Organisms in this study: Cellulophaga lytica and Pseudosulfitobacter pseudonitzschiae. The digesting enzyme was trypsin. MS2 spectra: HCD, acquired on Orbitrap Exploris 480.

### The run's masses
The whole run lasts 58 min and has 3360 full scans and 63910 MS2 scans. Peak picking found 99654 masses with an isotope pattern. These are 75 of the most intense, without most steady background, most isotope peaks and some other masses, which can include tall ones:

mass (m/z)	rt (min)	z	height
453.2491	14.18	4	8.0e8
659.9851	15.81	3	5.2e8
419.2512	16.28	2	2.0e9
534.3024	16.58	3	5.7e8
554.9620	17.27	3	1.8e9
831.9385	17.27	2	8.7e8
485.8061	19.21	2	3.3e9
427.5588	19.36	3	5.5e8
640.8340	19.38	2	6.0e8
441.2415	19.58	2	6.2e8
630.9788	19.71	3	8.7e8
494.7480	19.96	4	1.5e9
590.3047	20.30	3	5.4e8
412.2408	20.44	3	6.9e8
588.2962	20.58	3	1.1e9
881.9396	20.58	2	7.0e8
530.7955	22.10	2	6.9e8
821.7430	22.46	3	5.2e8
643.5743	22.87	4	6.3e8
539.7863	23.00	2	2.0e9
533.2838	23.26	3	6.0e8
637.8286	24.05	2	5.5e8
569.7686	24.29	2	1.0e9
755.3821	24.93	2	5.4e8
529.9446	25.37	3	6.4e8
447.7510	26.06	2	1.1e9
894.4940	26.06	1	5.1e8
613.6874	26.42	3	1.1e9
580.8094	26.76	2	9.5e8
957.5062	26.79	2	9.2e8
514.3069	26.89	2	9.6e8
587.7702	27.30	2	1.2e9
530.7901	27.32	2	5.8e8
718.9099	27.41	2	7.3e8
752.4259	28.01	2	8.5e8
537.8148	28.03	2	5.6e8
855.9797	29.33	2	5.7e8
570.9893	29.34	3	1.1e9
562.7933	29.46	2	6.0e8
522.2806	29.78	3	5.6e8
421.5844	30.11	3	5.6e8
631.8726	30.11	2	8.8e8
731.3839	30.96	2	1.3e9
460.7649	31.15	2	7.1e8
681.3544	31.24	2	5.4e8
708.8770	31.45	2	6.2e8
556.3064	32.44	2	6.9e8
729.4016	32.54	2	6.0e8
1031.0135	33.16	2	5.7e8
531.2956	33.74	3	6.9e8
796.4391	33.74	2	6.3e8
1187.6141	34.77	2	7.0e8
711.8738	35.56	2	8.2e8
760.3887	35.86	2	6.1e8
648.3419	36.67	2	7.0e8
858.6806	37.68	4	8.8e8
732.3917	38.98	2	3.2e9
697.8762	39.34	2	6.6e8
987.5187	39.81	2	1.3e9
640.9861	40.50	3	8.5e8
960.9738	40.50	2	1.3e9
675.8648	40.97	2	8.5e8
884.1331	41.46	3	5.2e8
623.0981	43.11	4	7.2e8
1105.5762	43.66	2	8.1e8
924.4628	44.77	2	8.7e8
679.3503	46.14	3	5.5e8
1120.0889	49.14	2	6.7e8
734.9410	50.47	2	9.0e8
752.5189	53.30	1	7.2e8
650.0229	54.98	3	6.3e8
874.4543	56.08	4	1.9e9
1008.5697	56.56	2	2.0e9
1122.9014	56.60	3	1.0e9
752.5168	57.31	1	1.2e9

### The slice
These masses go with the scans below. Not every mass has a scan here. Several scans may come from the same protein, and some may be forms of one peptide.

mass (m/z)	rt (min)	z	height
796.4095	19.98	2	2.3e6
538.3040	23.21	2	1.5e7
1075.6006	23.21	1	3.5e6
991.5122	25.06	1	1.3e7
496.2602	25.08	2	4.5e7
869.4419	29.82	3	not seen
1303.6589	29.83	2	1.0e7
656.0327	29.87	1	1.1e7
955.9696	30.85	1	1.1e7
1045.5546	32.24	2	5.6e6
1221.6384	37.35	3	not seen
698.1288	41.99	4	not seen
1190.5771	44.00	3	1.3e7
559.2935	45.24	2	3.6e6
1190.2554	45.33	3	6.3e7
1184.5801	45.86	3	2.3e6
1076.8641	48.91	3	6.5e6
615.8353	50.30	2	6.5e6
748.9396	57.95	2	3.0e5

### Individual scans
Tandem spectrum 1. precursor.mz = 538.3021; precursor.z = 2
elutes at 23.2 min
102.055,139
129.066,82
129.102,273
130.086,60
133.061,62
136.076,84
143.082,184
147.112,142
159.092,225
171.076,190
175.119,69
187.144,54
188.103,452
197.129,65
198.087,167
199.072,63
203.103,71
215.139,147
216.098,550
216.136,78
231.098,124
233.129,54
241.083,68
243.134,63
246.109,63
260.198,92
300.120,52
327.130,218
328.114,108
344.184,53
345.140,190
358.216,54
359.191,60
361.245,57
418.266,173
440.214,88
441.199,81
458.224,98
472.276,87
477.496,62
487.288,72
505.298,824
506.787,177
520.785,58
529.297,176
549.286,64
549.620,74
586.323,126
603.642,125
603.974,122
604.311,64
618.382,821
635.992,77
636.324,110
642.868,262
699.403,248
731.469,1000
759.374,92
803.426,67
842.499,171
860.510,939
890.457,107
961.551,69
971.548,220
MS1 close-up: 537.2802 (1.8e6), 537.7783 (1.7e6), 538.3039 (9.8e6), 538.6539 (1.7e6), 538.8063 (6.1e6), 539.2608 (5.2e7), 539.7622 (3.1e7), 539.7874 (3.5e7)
Ion assignments: y7+ (731.469); y8+ (860.510); y5+ (505.298); y6+ (618.382); b2+ (216.098); a2+ (188.103); y1-H2O+ (129.102); b3-H2O+ (327.130); b3+ (345.140); precursor-H2O++ (529.297); y4+ (418.266); y8-H2O+ (842.499); b2-H2O+ (198.087); internal-TL (215.139); y1+ (147.112); imm. E (102.055); internal-TE (231.098); b3-NH3+ (328.114); b4+ (458.224); y2+ (260.198); b4-H2O+ (440.214); y9-H2O++ (472.276); b4-NH3+ (441.199); y5-H2O+ (487.288); internal-TE-CO (203.103); y9+ (961.551); internal-TL-H2O (197.129); internal-EL (243.134); b2-NH3+ (199.072); internal-SGT (246.109); y1-NH3+ (130.086); internal-ISGT (359.191); y3+ (361.245); internal-TL-CO (187.144); internal-TEL (344.184)
Likeliest peptide: NTELISGTLK, 0.90

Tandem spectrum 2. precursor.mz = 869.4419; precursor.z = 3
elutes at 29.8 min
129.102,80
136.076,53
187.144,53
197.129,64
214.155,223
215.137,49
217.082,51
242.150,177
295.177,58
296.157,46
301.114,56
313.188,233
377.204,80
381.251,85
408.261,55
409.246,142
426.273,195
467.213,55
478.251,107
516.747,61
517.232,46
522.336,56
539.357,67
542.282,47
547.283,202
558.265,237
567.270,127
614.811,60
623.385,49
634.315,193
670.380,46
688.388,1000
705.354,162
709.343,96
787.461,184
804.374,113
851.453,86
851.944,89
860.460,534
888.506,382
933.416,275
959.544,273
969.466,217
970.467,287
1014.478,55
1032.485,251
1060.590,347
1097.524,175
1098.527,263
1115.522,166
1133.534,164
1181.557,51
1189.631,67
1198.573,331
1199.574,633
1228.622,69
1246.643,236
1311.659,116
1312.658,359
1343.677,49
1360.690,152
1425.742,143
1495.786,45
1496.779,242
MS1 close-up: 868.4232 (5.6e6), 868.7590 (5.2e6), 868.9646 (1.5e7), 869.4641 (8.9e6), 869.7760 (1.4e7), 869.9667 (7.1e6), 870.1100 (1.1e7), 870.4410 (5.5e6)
Ion assignments: y6+ (688.388); y8+ (888.506); y10+ (1060.590); b9+ (933.416); y9+ (959.544); b10+ (1032.485); b11-H2O++ (558.265); y7+ (787.461); b11-H2O+ (1115.522); b11+ (1133.534); y13+ (1360.690); b11++ (567.270); b8+ (804.374); y4+ (478.251); b14++ (709.343); y1-H2O+ (129.102); y3+ (377.204); y11+ (1189.631); internal-VP (197.129); b10++ (516.747); b12-H2O++ (614.811); internal-NGE (301.114); b9++ (467.213); b10-H2O+ (1014.478); b2+ (217.082); y13-NH3+ (1343.677); internal-PLTTE (542.282); y6-H2O+ (670.380)
Likeliest peptide: TDGDKSSLEVTLNGETATVPLTTEK, 0.99
Another precursor seems to contribute: QIALLTQTYASPSTSR, 2+, precursor 868.96. Ions: b2+ (242.150); b3+ (313.188); b4+ (426.273); b5+ (539.357); y5+ (547.283); y6+ (634.315); y7+ (705.354); y9+ (969.466); y10+ (1097.524); y11+ (1198.573); y12+ (1311.659); y14+ (1495.786)

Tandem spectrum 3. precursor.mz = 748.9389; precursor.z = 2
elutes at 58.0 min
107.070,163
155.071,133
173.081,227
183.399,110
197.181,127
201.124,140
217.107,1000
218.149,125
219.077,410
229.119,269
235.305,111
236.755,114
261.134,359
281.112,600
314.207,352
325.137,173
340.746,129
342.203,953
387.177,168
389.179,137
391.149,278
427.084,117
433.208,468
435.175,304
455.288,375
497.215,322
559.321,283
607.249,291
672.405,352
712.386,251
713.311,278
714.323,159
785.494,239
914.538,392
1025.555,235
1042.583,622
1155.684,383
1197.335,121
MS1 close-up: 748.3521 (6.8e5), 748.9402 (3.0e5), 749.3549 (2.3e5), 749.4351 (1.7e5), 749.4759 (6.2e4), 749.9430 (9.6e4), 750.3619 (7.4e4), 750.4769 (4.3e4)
Ion assignments: -
Likeliest peptide: unassigned

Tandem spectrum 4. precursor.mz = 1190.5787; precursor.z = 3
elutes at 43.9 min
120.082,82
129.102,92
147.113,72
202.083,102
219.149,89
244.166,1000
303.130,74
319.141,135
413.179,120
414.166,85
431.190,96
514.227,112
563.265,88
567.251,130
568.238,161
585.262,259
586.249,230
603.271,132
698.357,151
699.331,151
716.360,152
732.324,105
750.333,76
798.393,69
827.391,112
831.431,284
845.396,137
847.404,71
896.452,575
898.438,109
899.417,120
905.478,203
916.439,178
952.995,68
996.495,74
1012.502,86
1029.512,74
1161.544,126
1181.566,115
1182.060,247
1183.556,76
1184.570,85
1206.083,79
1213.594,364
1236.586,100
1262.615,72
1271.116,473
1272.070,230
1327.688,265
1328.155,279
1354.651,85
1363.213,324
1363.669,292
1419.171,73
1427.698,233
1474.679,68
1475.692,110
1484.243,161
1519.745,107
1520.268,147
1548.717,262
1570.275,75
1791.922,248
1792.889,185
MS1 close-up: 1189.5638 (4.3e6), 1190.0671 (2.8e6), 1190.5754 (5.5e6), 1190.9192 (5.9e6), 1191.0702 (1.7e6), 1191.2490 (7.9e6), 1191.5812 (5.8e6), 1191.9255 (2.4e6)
Ion assignments: y2+ (244.166); y17++ (896.452); y24++ (1271.116); y23++ (1213.594); y8+ (831.431); b7-H2O+ (585.262); y17+ (1791.922); y27++ (1427.698); b7-NH3+ (586.249); b10+ (916.439); y28++ (1484.243); b8+ (716.360); b8-NH3+ (699.331); b8-H2O+ (698.357); b9+ (845.396); b7+ (603.271); y11+ (1161.544); b5-H2O+ (413.179); b10-NH3+ (899.417); b9-H2O+ (827.391); b6-H2O+ (514.227); y28-NH3++ (1475.692); b10-H2O+ (898.438); y29++ (1519.745); b2+ (202.083); b5+ (431.190); y1-H2O+ (129.102); b11-NH3+ (1012.502); b5-NH3+ (414.166); y26-NH3++ (1354.651); precursor-H2O+++ (1184.570); imm. F (120.082); b13-H2O+ (1183.556); y30++ (1570.275); b3+ (303.130); b11+ (1029.512); y19++ (996.495); y27-NH3++ (1419.171); y1+ (147.113); y24-NH3++ (1262.615); y15++ (798.393); y18++ (952.995)
Likeliest peptide: SNTGATALEALN(+0.98)GTEFSIPVSSLFTNDGTGTRDPK, 0.98

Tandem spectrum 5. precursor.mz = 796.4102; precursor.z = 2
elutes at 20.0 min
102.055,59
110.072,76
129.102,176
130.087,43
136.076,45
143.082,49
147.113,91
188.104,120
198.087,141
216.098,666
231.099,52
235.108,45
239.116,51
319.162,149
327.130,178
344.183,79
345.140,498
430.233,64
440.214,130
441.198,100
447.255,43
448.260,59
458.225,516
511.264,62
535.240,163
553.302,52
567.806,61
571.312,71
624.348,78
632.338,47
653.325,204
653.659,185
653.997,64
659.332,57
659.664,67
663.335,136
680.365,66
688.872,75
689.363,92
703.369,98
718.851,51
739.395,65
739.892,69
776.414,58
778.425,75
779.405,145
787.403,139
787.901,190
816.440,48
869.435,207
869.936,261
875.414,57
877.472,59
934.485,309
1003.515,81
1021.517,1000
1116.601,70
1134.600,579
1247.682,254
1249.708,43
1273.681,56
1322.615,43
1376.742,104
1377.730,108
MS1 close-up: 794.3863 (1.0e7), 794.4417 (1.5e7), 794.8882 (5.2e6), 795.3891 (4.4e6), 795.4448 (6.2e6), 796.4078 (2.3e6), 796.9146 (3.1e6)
Relative to scan 1, the neutral mass is about 516.22 Da heavier. Recurring here: that scan's b2+, b3+, b4+ and y1+. Shifted by that mass: that scan's y2+ to 776.414 (y7+ here), y3+ to 877.472 (y8+ here), y4+ to 934.485 (y9+ here), y5+ to 1021.517 (y10+ here), y6+ to 1134.600 (y11+ here).
Ion assignments: y10+ (1021.517); b2+ (216.098); y11+ (1134.600); b4+ (458.225); b3+ (345.140); y9+ (934.485); y12+ (1247.682); precursor-NH3++ (787.901); b3-H2O+ (327.130); y1-H2O+ (129.102); y5+ (535.240); y3+ (319.162); b2-H2O+ (198.087); precursor-H2O++ (787.403); y6+ (663.335); b4-H2O+ (440.214); a2+ (188.104); y13+ (1376.742); b4-NH3+ (441.198); y1+ (147.113); y10-H2O+ (1003.515); internal-TEL (344.183); y12++ (624.348); y13++ (688.872); b5+ (571.312); y11-H2O+ (1116.601); y14++ 13C (739.892); y13-NH3++ (680.365); y14++ (739.395); y8-H2O++ (430.233); y10++ (511.264); y11++ (567.806); imm. E (102.055); y8+ (877.472); y7+ (776.414); b12+ (1273.681); internal-TE (231.099); b5-H2O+ (553.302); y1-NH3+ (130.087)
Likeliest peptide: NTELISGTLKTDGDK, 0.90

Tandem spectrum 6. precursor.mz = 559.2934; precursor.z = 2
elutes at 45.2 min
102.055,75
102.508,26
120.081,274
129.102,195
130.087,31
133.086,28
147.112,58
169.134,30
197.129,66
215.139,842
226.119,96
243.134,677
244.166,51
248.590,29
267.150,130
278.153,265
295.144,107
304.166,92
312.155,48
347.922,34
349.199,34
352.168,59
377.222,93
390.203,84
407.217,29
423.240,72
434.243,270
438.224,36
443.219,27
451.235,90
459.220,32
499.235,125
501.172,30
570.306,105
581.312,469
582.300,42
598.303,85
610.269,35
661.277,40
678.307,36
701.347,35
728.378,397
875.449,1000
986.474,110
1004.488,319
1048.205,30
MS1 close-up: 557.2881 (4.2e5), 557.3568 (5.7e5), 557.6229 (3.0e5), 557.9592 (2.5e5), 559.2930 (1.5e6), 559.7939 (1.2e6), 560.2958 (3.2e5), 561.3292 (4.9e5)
Ion assignments: y7+ (875.449); a2+ (215.139); b2+ (243.134); y5+ (581.312); y6+ (728.378); y8+ (1004.488); imm. F (120.081); y4+ (434.243); y2+ (278.153); y1-H2O+ (129.102); internal-FF-CO (267.150); internal-FFFG (499.235); y8-H2O+ (986.474); internal-FF (295.144); y3+ (377.222); internal-FGV (304.166); internal-FFGV (451.235); b3+ (390.203); imm. E (102.055); internal-FFG (352.168); y1+ (147.112); y7++ (438.224); y1-NH3+ (130.087)
Likeliest peptide: LEFFFGVMK, 0.99

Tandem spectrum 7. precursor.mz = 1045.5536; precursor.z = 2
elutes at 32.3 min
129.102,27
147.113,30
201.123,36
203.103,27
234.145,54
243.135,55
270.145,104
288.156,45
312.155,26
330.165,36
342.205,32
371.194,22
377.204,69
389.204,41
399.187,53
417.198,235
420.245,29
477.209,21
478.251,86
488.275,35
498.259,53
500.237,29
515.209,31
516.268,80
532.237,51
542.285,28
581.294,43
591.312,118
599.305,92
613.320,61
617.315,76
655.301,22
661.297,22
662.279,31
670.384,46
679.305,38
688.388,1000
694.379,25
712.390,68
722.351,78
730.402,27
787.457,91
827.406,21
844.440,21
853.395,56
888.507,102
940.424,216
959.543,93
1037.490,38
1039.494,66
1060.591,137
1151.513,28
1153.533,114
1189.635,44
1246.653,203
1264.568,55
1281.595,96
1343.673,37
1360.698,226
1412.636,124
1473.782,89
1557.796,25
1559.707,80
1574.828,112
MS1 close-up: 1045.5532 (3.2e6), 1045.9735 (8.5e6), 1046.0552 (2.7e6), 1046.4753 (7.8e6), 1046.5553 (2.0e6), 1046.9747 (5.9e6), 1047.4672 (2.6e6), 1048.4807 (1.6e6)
Against scan 2, this peptide measures about 516.21 Da lighter. The peaks in common include scan 2's y4+, y6+, y7+, y8+, y9+, y10+, y11+ and y13+. Moved by the same mass: that scan's b8+ to 288.156 (b3+ here), b9+ to 417.198 (b4+ here), b10+ to 516.268 (b5+ here), b11+ to 617.315 (b6+ here).
Ion assignments: y6+ (688.388); b4+ (417.198); y13+ (1360.698); y12+ (1246.653); y10+ (1060.591); y15+ (1574.828); b3-H2O+ (270.145); y8+ (888.507); y9+ (959.543); b6-H2O+ (599.305); y7+ (787.457); y14+ (1473.782); y4+ (478.251); b5+ (516.268); b6+ (617.315); y3+ (377.204); b7-H2O+ (712.390); internal-LE (243.135); b5-H2O+ (498.259); b4-H2O+ (399.187); y6-H2O+ (670.384); b3+ (288.156); y11+ (1189.635); a4+ (389.204); y13-NH3+ (1343.673); internal-SLE (330.165); internal-SL (201.123); a5+ (488.275); internal-LEV (342.205); y1+ (147.113); internal-PLTTE (542.285); y1-H2O+ (129.102); b7+ (730.402); internal-SLE-H2O (312.155); y15-NH3+ (1557.796); b8+ (844.440)
Likeliest peptide: SSLEVTLNGETATVPLTTEK, 0.99
Another precursor seems to contribute: TTSNQFMQNVSMMGNSVSK, 2+, precursor 1045.97. Ions: b2+ (203.103); y2+ (234.145); y4+ (420.245); b5+ (532.237); y6+ (591.312); b6+ (679.305); y7+ (722.351); y8+ (853.395); y9+ (940.424); y10+ (1039.494); b10+ (1151.513); y11+ (1153.533); y12+ (1281.595); y13+ (1412.636); y14+ (1559.707)

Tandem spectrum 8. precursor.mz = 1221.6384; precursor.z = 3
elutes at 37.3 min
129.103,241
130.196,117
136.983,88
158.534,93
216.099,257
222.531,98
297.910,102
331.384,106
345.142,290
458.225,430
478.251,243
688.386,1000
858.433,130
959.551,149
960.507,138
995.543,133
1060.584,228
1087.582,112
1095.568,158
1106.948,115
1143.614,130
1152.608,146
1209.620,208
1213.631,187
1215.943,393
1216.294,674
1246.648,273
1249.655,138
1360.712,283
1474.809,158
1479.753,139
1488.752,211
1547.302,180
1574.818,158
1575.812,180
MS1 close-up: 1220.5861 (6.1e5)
Against scan 2, this peptide measures about 1056.59 Da heavier. Recurring here: scan 2's y4+, y6+, y9+, y10+ and y13+. Moved by the same mass, divided by the ion's charge: scan 2's b11++ to 1095.568 (b21++ here).
Ion assignments: y6+ (688.386); b4+ (458.225); precursor-NH3+++ (1215.943); b3+ (345.142); y13+ (1360.712); y12+ (1246.648); b2+ (216.099); y4+ (478.251); y1-H2O+ (129.103); y10+ (1060.584); y15+ 13C (1575.812); b21++ (1095.568); y15+ (1574.818); y9+ (959.551); b29-NH3++ (1479.753)
Likeliest peptide: NTELISGTLKTDGDKSSLEVTLNGETATVPLTTEK, 0.90

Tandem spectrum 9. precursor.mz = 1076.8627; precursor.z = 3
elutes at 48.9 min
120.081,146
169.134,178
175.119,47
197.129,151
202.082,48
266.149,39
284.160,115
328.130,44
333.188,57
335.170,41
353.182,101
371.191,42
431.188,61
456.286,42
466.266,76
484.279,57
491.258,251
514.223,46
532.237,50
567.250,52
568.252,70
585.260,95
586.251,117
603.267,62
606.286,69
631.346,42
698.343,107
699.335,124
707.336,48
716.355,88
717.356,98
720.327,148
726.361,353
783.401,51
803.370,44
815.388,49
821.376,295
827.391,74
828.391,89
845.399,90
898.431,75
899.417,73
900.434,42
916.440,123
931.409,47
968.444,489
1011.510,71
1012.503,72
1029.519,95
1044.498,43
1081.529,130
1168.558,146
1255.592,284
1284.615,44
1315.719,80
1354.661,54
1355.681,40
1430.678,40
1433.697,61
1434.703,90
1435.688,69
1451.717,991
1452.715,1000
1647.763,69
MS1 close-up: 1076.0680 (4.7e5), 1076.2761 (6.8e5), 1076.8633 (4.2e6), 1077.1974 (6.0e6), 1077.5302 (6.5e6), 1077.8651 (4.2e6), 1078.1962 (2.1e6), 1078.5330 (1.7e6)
Relative to scan 4, the neutral mass is about 341.15 Da lighter. Recurring here: that scan's b2+, b5+, b8+, b9+, b10+ and b11+.
Ion assignments: y14+ 13C (1452.715); y14+ (1451.717); y9+ (968.444); y14++ (726.361); y8+ (821.376); y12+ (1255.592); y5+ (491.258); internal-PV-CO (169.134); internal-PV (197.129); y7+ (720.327); y11+ (1168.558); imm. F (120.081); y10+ (1081.529); b8-NH3+ (699.335); b10+ (916.440); b7-NH3+ (586.251); internal-PVS (284.160); b8-H2O+ (698.343); y14-H2O++ (717.356); b11+ (1029.519); b7-H2O+ (585.260); b9+ (845.399); y14-H2O+ 13C (1434.703); b8+ (716.355); b10-H2O+ (898.431); b9-H2O+ (827.391); b10-NH3+ (899.417); b11-NH3+ (1012.503); b11-H2O+ (1011.510); b17-NH3+ (1647.763); y6+ (606.286); y14-H2O+ (1433.697); b5+ (431.188); y3+ (333.188); internal-PVSSL (484.279); y13+ (1354.661); b6+ (532.237); b2+ (202.082); y1+ (175.119); b6-H2O+ (514.223); y8-H2O+ (803.370); b14-NH3+ (1284.615); internal-PVSS (371.191); internal-PVSSLF (631.346); b15+ (1430.678); internal-PVS-H2O (266.149)
Likeliest peptide: SNTGATALEALNGTEFSIPVSSLFTNDGTGTR, 0.99

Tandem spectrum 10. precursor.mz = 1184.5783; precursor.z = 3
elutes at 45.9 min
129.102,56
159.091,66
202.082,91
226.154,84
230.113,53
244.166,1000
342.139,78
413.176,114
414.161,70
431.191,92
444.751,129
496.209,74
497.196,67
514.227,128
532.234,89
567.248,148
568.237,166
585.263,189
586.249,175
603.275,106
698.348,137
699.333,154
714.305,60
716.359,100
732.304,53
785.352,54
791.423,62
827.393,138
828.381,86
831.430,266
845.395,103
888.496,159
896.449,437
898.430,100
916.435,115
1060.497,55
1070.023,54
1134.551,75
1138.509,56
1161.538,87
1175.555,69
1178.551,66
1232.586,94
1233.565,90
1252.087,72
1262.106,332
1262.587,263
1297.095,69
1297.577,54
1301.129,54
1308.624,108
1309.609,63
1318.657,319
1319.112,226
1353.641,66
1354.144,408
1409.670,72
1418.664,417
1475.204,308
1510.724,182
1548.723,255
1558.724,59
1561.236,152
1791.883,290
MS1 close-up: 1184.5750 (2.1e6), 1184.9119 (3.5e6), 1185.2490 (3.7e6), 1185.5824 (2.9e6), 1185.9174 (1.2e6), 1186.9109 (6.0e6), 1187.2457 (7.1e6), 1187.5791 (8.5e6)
Ion assignments: y2+ (244.166); y17++ (896.449); y27++ (1418.664); y26++ (1354.144); y24++ (1262.106); y25++ (1318.657); y28++ (1475.204); y17+ (1791.883); y8+ (831.430); b7-H2O+ (585.263); y29++ (1510.724); b7-NH3+ (586.249); b8-NH3+ (699.333); b9-H2O+ (827.393); b8-H2O+ (698.348); b6-H2O+ (514.227); b10+ (916.435); b5-H2O+ (413.176); y12+ (1308.624); b7+ (603.275); b9+ (845.395); b8+ (716.359); b10-H2O+ (898.430); b5+ (431.191); b2+ (202.082); b6+ (532.234); y11+ (1161.538); b9-NH3+ (828.381); y2-H2O+ (226.154); b4-H2O+ (342.139); y21++ (1134.551); y27-H2O++ (1409.670); b5-NH3+ (414.161); precursor-H2O+++ (1178.551); y1-H2O+ (129.102); y10+ (1060.497); y20++ (1070.023); internal-TGA (230.113)
Likeliest peptide: SNTGATALEALN(-17.03)GTEFSIPVSSLFTNDGTGTRDPK, 0.40

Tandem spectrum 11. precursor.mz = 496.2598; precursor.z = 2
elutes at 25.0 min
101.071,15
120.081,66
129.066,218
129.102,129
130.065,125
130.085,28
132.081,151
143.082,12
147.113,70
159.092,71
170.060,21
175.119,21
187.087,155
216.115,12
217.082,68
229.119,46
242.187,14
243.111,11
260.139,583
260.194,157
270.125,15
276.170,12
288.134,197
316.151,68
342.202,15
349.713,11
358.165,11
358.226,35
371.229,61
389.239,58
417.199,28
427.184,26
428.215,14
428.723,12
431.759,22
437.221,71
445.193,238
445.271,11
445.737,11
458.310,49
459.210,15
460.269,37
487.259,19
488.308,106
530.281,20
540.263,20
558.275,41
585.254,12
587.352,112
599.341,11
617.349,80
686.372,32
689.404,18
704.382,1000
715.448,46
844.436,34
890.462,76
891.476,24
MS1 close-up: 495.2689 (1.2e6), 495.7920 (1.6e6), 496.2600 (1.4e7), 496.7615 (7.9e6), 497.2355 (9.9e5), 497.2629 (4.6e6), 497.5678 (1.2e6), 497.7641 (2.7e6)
Ion assignments: y6+ (704.382); a2+ (260.139); internal-SEVE (445.193); b2+ (288.134); y2+ (260.194); y1-H2O+ (129.102); y4+ (488.308); y5+ (617.349); y7+ (890.462); y7-NH3++ (437.221); imm. W (159.092); y1+ (147.113); internal-SE (217.082); internal-SEV (316.151); y3-H2O+ (371.229); y3+ (389.239); internal-EV (229.119); y6-H2O+ (686.372); y1-NH3+ (130.085); b2-H2O+ (270.125); internal-VEI (342.202); y2-H2O+ (242.187); y7++ (445.737); y5-H2O+ (599.341)
Likeliest peptide: TWSEVEIK, 0.99

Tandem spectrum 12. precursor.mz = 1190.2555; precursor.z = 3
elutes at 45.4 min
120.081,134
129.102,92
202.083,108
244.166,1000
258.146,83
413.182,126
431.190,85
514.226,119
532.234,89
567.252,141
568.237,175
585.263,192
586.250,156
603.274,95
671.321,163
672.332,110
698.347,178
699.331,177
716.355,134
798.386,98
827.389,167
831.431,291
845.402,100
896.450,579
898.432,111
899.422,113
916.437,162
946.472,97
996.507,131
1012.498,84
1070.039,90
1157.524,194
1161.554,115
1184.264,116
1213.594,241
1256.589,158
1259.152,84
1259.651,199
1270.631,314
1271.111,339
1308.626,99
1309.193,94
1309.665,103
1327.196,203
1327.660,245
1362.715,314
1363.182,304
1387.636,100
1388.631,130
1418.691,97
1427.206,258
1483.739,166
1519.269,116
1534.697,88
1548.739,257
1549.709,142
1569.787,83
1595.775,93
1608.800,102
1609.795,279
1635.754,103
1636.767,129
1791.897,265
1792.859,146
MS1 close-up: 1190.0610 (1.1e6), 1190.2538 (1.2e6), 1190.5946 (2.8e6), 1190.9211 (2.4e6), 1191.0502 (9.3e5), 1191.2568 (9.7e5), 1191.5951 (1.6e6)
Relative to scan 4, this peptide measures about 0.97 Da lighter. Shared peaks include that scan's y2+, y8+, y11+, y15++, y17+, y17++, y19++ and y23++. Moved by the same mass, divided by the ion's charge: scan 4's y24++ to 1270.631, y27++ to 1427.206, y28++ to 1483.739, y29++ to 1519.269, y30++ to 1569.787.
Ion assignments: y2+ (244.166); y17++ (896.450); y24++ (1270.631); y8+ (831.431); y17+ (1791.897); y27++ (1427.206); y23++ (1213.594); b7-H2O+ (585.263); b8-H2O+ (698.347); b8-NH3+ (699.331); b9-H2O+ (827.389); y28++ (1483.739); b10+ (916.437); b7-NH3+ (586.250); imm. F (120.081); b8+ (716.355); y19++ (996.507); b5-H2O+ (413.182); b6-H2O+ (514.226); precursor-H2O+++ (1184.264); y29++ (1519.269); y11+ (1161.554); b10-NH3+ (899.422); b10-H2O+ (898.432); b2+ (202.083); b9+ (845.402); y12+ (1308.626); y15++ (798.386); y9+ (946.472); y27-NH3++ (1418.691); b7+ (603.274); y15+ (1595.775); y1-H2O+ (129.102); y20++ (1070.039); b6+ (532.234); b5+ (431.190); b11-NH3+ (1012.498); y4++ (258.146); y30++ (1569.787)
Likeliest peptide: SNTGATALEALNGTEFSIPVSSLFTNDGTGTRDPK, 0.99

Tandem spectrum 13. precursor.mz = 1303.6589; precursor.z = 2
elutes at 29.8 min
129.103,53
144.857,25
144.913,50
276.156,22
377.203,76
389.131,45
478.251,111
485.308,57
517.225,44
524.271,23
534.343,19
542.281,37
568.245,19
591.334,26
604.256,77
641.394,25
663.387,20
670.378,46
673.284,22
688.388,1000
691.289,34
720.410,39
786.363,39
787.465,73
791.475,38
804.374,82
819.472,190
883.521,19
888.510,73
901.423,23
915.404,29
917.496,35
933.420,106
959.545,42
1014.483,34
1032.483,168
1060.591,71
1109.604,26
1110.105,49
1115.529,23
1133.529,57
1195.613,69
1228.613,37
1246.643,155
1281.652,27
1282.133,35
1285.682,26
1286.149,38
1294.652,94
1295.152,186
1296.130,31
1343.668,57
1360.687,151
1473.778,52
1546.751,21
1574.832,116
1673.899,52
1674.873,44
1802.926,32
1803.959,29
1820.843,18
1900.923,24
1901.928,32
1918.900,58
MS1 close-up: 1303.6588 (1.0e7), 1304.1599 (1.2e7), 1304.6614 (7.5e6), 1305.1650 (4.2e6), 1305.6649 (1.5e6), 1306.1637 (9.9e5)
The same neutral mass as scan 2, at another charge and at about the same time. Recurring here: that scan's y3+, y4+, y6+, y7+, y8+, y9+, y10+ and y13+.
Ion assignments: y6+ (688.388); precursor-NH3++ (1295.152); b10+ (1032.483); y12+ (1246.643); y13+ (1360.687); y15+ (1574.832); y4+ (478.251); b9+ (933.420); precursor-H2O++ (1294.652); b8+ (804.374); b6+ (604.256); y3+ (377.203); y8+ (888.510); y7+ (787.465); y10+ (1060.591); y23++ (1195.613); b19+ (1918.900); b11+ (1133.529); y13-NH3+ (1343.668); y1-H2O+ (129.103); y14+ (1473.778); y16+ (1673.899); y21++ 13C (1110.105); y6-H2O+ (670.378); b4+ (389.131); b5+ (517.225); y9+ (959.545); b8-H2O+ (786.363); internal-PLTTE (542.281); b12-H2O+ (1228.613); b7+ (691.289); b10-H2O+ (1014.483); y17+ (1802.926); b19-NH3+ (1901.928); b9-H2O+ (915.404); y5+ (591.334); y21++ (1109.604); b19-H2O+ (1900.923); b18-H2O++ (901.423); b11-H2O+ (1115.529); b7-H2O+ (673.284); y2+ (276.156)
Likeliest peptide: TDGDKSSLEVTLNGETATVPLTTEK, 0.99

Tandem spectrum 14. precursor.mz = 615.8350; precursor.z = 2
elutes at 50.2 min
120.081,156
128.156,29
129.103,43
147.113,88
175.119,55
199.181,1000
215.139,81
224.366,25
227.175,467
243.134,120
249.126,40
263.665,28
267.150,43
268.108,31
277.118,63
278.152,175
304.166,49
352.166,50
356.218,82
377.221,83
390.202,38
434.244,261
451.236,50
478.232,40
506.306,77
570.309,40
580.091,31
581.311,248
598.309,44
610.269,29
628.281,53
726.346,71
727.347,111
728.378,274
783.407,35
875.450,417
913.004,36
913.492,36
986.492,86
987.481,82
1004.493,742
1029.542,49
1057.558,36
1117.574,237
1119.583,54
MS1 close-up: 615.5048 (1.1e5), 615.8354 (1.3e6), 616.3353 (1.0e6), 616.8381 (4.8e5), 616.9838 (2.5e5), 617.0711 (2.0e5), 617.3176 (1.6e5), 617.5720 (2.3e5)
Relative to scan 6, the neutral mass is about 113.08 Da heavier. The peaks in common include that scan's y1+, y2+, y3+, y4+, y5+, y6+, y7+ and y8+. Shifted by that mass: that scan's b2+ to 356.218 (b3+ here).
Ion assignments: a2+ (199.181); y8+ (1004.493); b2+ (227.175); y7+ (875.450); y6+ (728.378); y4+ (434.244); y5+ (581.311); y9+ (1117.574); y2+ (278.152); imm. F (120.081); internal-LE (243.134); y1+ (147.113); y3+ (377.221); b3+ (356.218); internal-LE-CO (215.139); internal-EF (277.118); internal-FFGV (451.236); internal-FFG (352.166); internal-FGV (304.166); y1-H2O+ (129.103); internal-EF-CO (249.126); internal-LEF (390.202)
Likeliest peptide: ILEFFFGVMK, 0.99

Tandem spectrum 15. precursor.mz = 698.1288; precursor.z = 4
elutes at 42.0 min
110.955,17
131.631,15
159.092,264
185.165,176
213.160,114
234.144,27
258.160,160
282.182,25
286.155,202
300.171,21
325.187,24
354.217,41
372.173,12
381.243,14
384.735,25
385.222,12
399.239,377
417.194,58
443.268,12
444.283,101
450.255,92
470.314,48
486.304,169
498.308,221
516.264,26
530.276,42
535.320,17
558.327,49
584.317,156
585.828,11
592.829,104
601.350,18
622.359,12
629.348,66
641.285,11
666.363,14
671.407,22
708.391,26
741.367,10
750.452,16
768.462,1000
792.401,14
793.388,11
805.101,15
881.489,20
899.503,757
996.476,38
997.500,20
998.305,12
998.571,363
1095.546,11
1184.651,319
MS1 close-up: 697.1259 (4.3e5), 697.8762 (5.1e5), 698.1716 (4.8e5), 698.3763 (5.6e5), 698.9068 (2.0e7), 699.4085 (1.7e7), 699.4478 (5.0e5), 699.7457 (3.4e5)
Ion assignments: -
Likeliest peptide: no reliable match
Some peaks fit a peptide that may have been co-isolated: VIWVMPINPISK, 2+, precursor 698.91. Ions: b2+ (213.160); y2+ (234.144); b3+ (399.239); y4+ (444.283); b4+ (498.308); y5+ (558.327); b5+ (629.348); y6+ (671.407); y7+ (768.462); y8+ (899.503); y9+ (998.571); y10+ (1184.651)

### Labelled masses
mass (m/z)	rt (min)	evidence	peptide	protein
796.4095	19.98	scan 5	NTELISGTLKTDGDK	YceI family protein (F0RI64)
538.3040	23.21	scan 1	NTELISGTLK	YceI family protein (F0RI64)
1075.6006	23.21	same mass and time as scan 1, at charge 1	NTELISGTLK	YceI family protein (F0RI64)
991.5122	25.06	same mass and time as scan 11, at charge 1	TWSEVEIK	YceI family protein (F0RI64)
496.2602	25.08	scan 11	TWSEVEIK	YceI family protein (F0RI64)
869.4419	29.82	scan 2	TDGDKSSLEVTLNGETATVPLTTEK	YceI family protein (F0RI64)
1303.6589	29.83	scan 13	TDGDKSSLEVTLNGETATVPLTTEK	YceI family protein (F0RI64)
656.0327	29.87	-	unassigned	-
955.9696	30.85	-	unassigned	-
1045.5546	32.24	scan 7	SSLEVTLNGETATVPLTTEK	YceI family protein (F0RI64)
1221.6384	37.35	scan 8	NTELISGTLKTDGDKSSLEVTLNGETATVPLTTEK	YceI family protein (F0RI64)
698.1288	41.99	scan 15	unassigned	-
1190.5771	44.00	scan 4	SNTGATALEALN(+0.98)GTEFSIPVSSLFTNDGTGTRDPK	YceI family protein (F0RI64)
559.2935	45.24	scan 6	LEFFFGVMK	YceI family protein (F0RI64)
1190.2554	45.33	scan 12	SNTGATALEALNGTEFSIPVSSLFTNDGTGTRDPK	YceI family protein (F0RI64)
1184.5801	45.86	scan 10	SNTGATALEALN(-17.03)GTEFSIPVSSLFTNDGTGTRDPK (only a guess)	YceI family protein (F0RI64), if the peptide is right
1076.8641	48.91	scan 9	SNTGATALEALNGTEFSIPVSSLFTNDGTGTR	YceI family protein (F0RI64)
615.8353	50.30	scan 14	ILEFFFGVMK	YceI family protein (F0RI64)
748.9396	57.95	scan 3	unassigned	-

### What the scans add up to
- Scans 1, 2, 4, 5, 6, 7, 8, 9, 11, 12, 13 and 14: 10 peptides of YceI family protein (Celly_2528, F0RI64). These scans cover residues 78-157 and 200-207 of its 215 residues. Scan 10 may belong here too.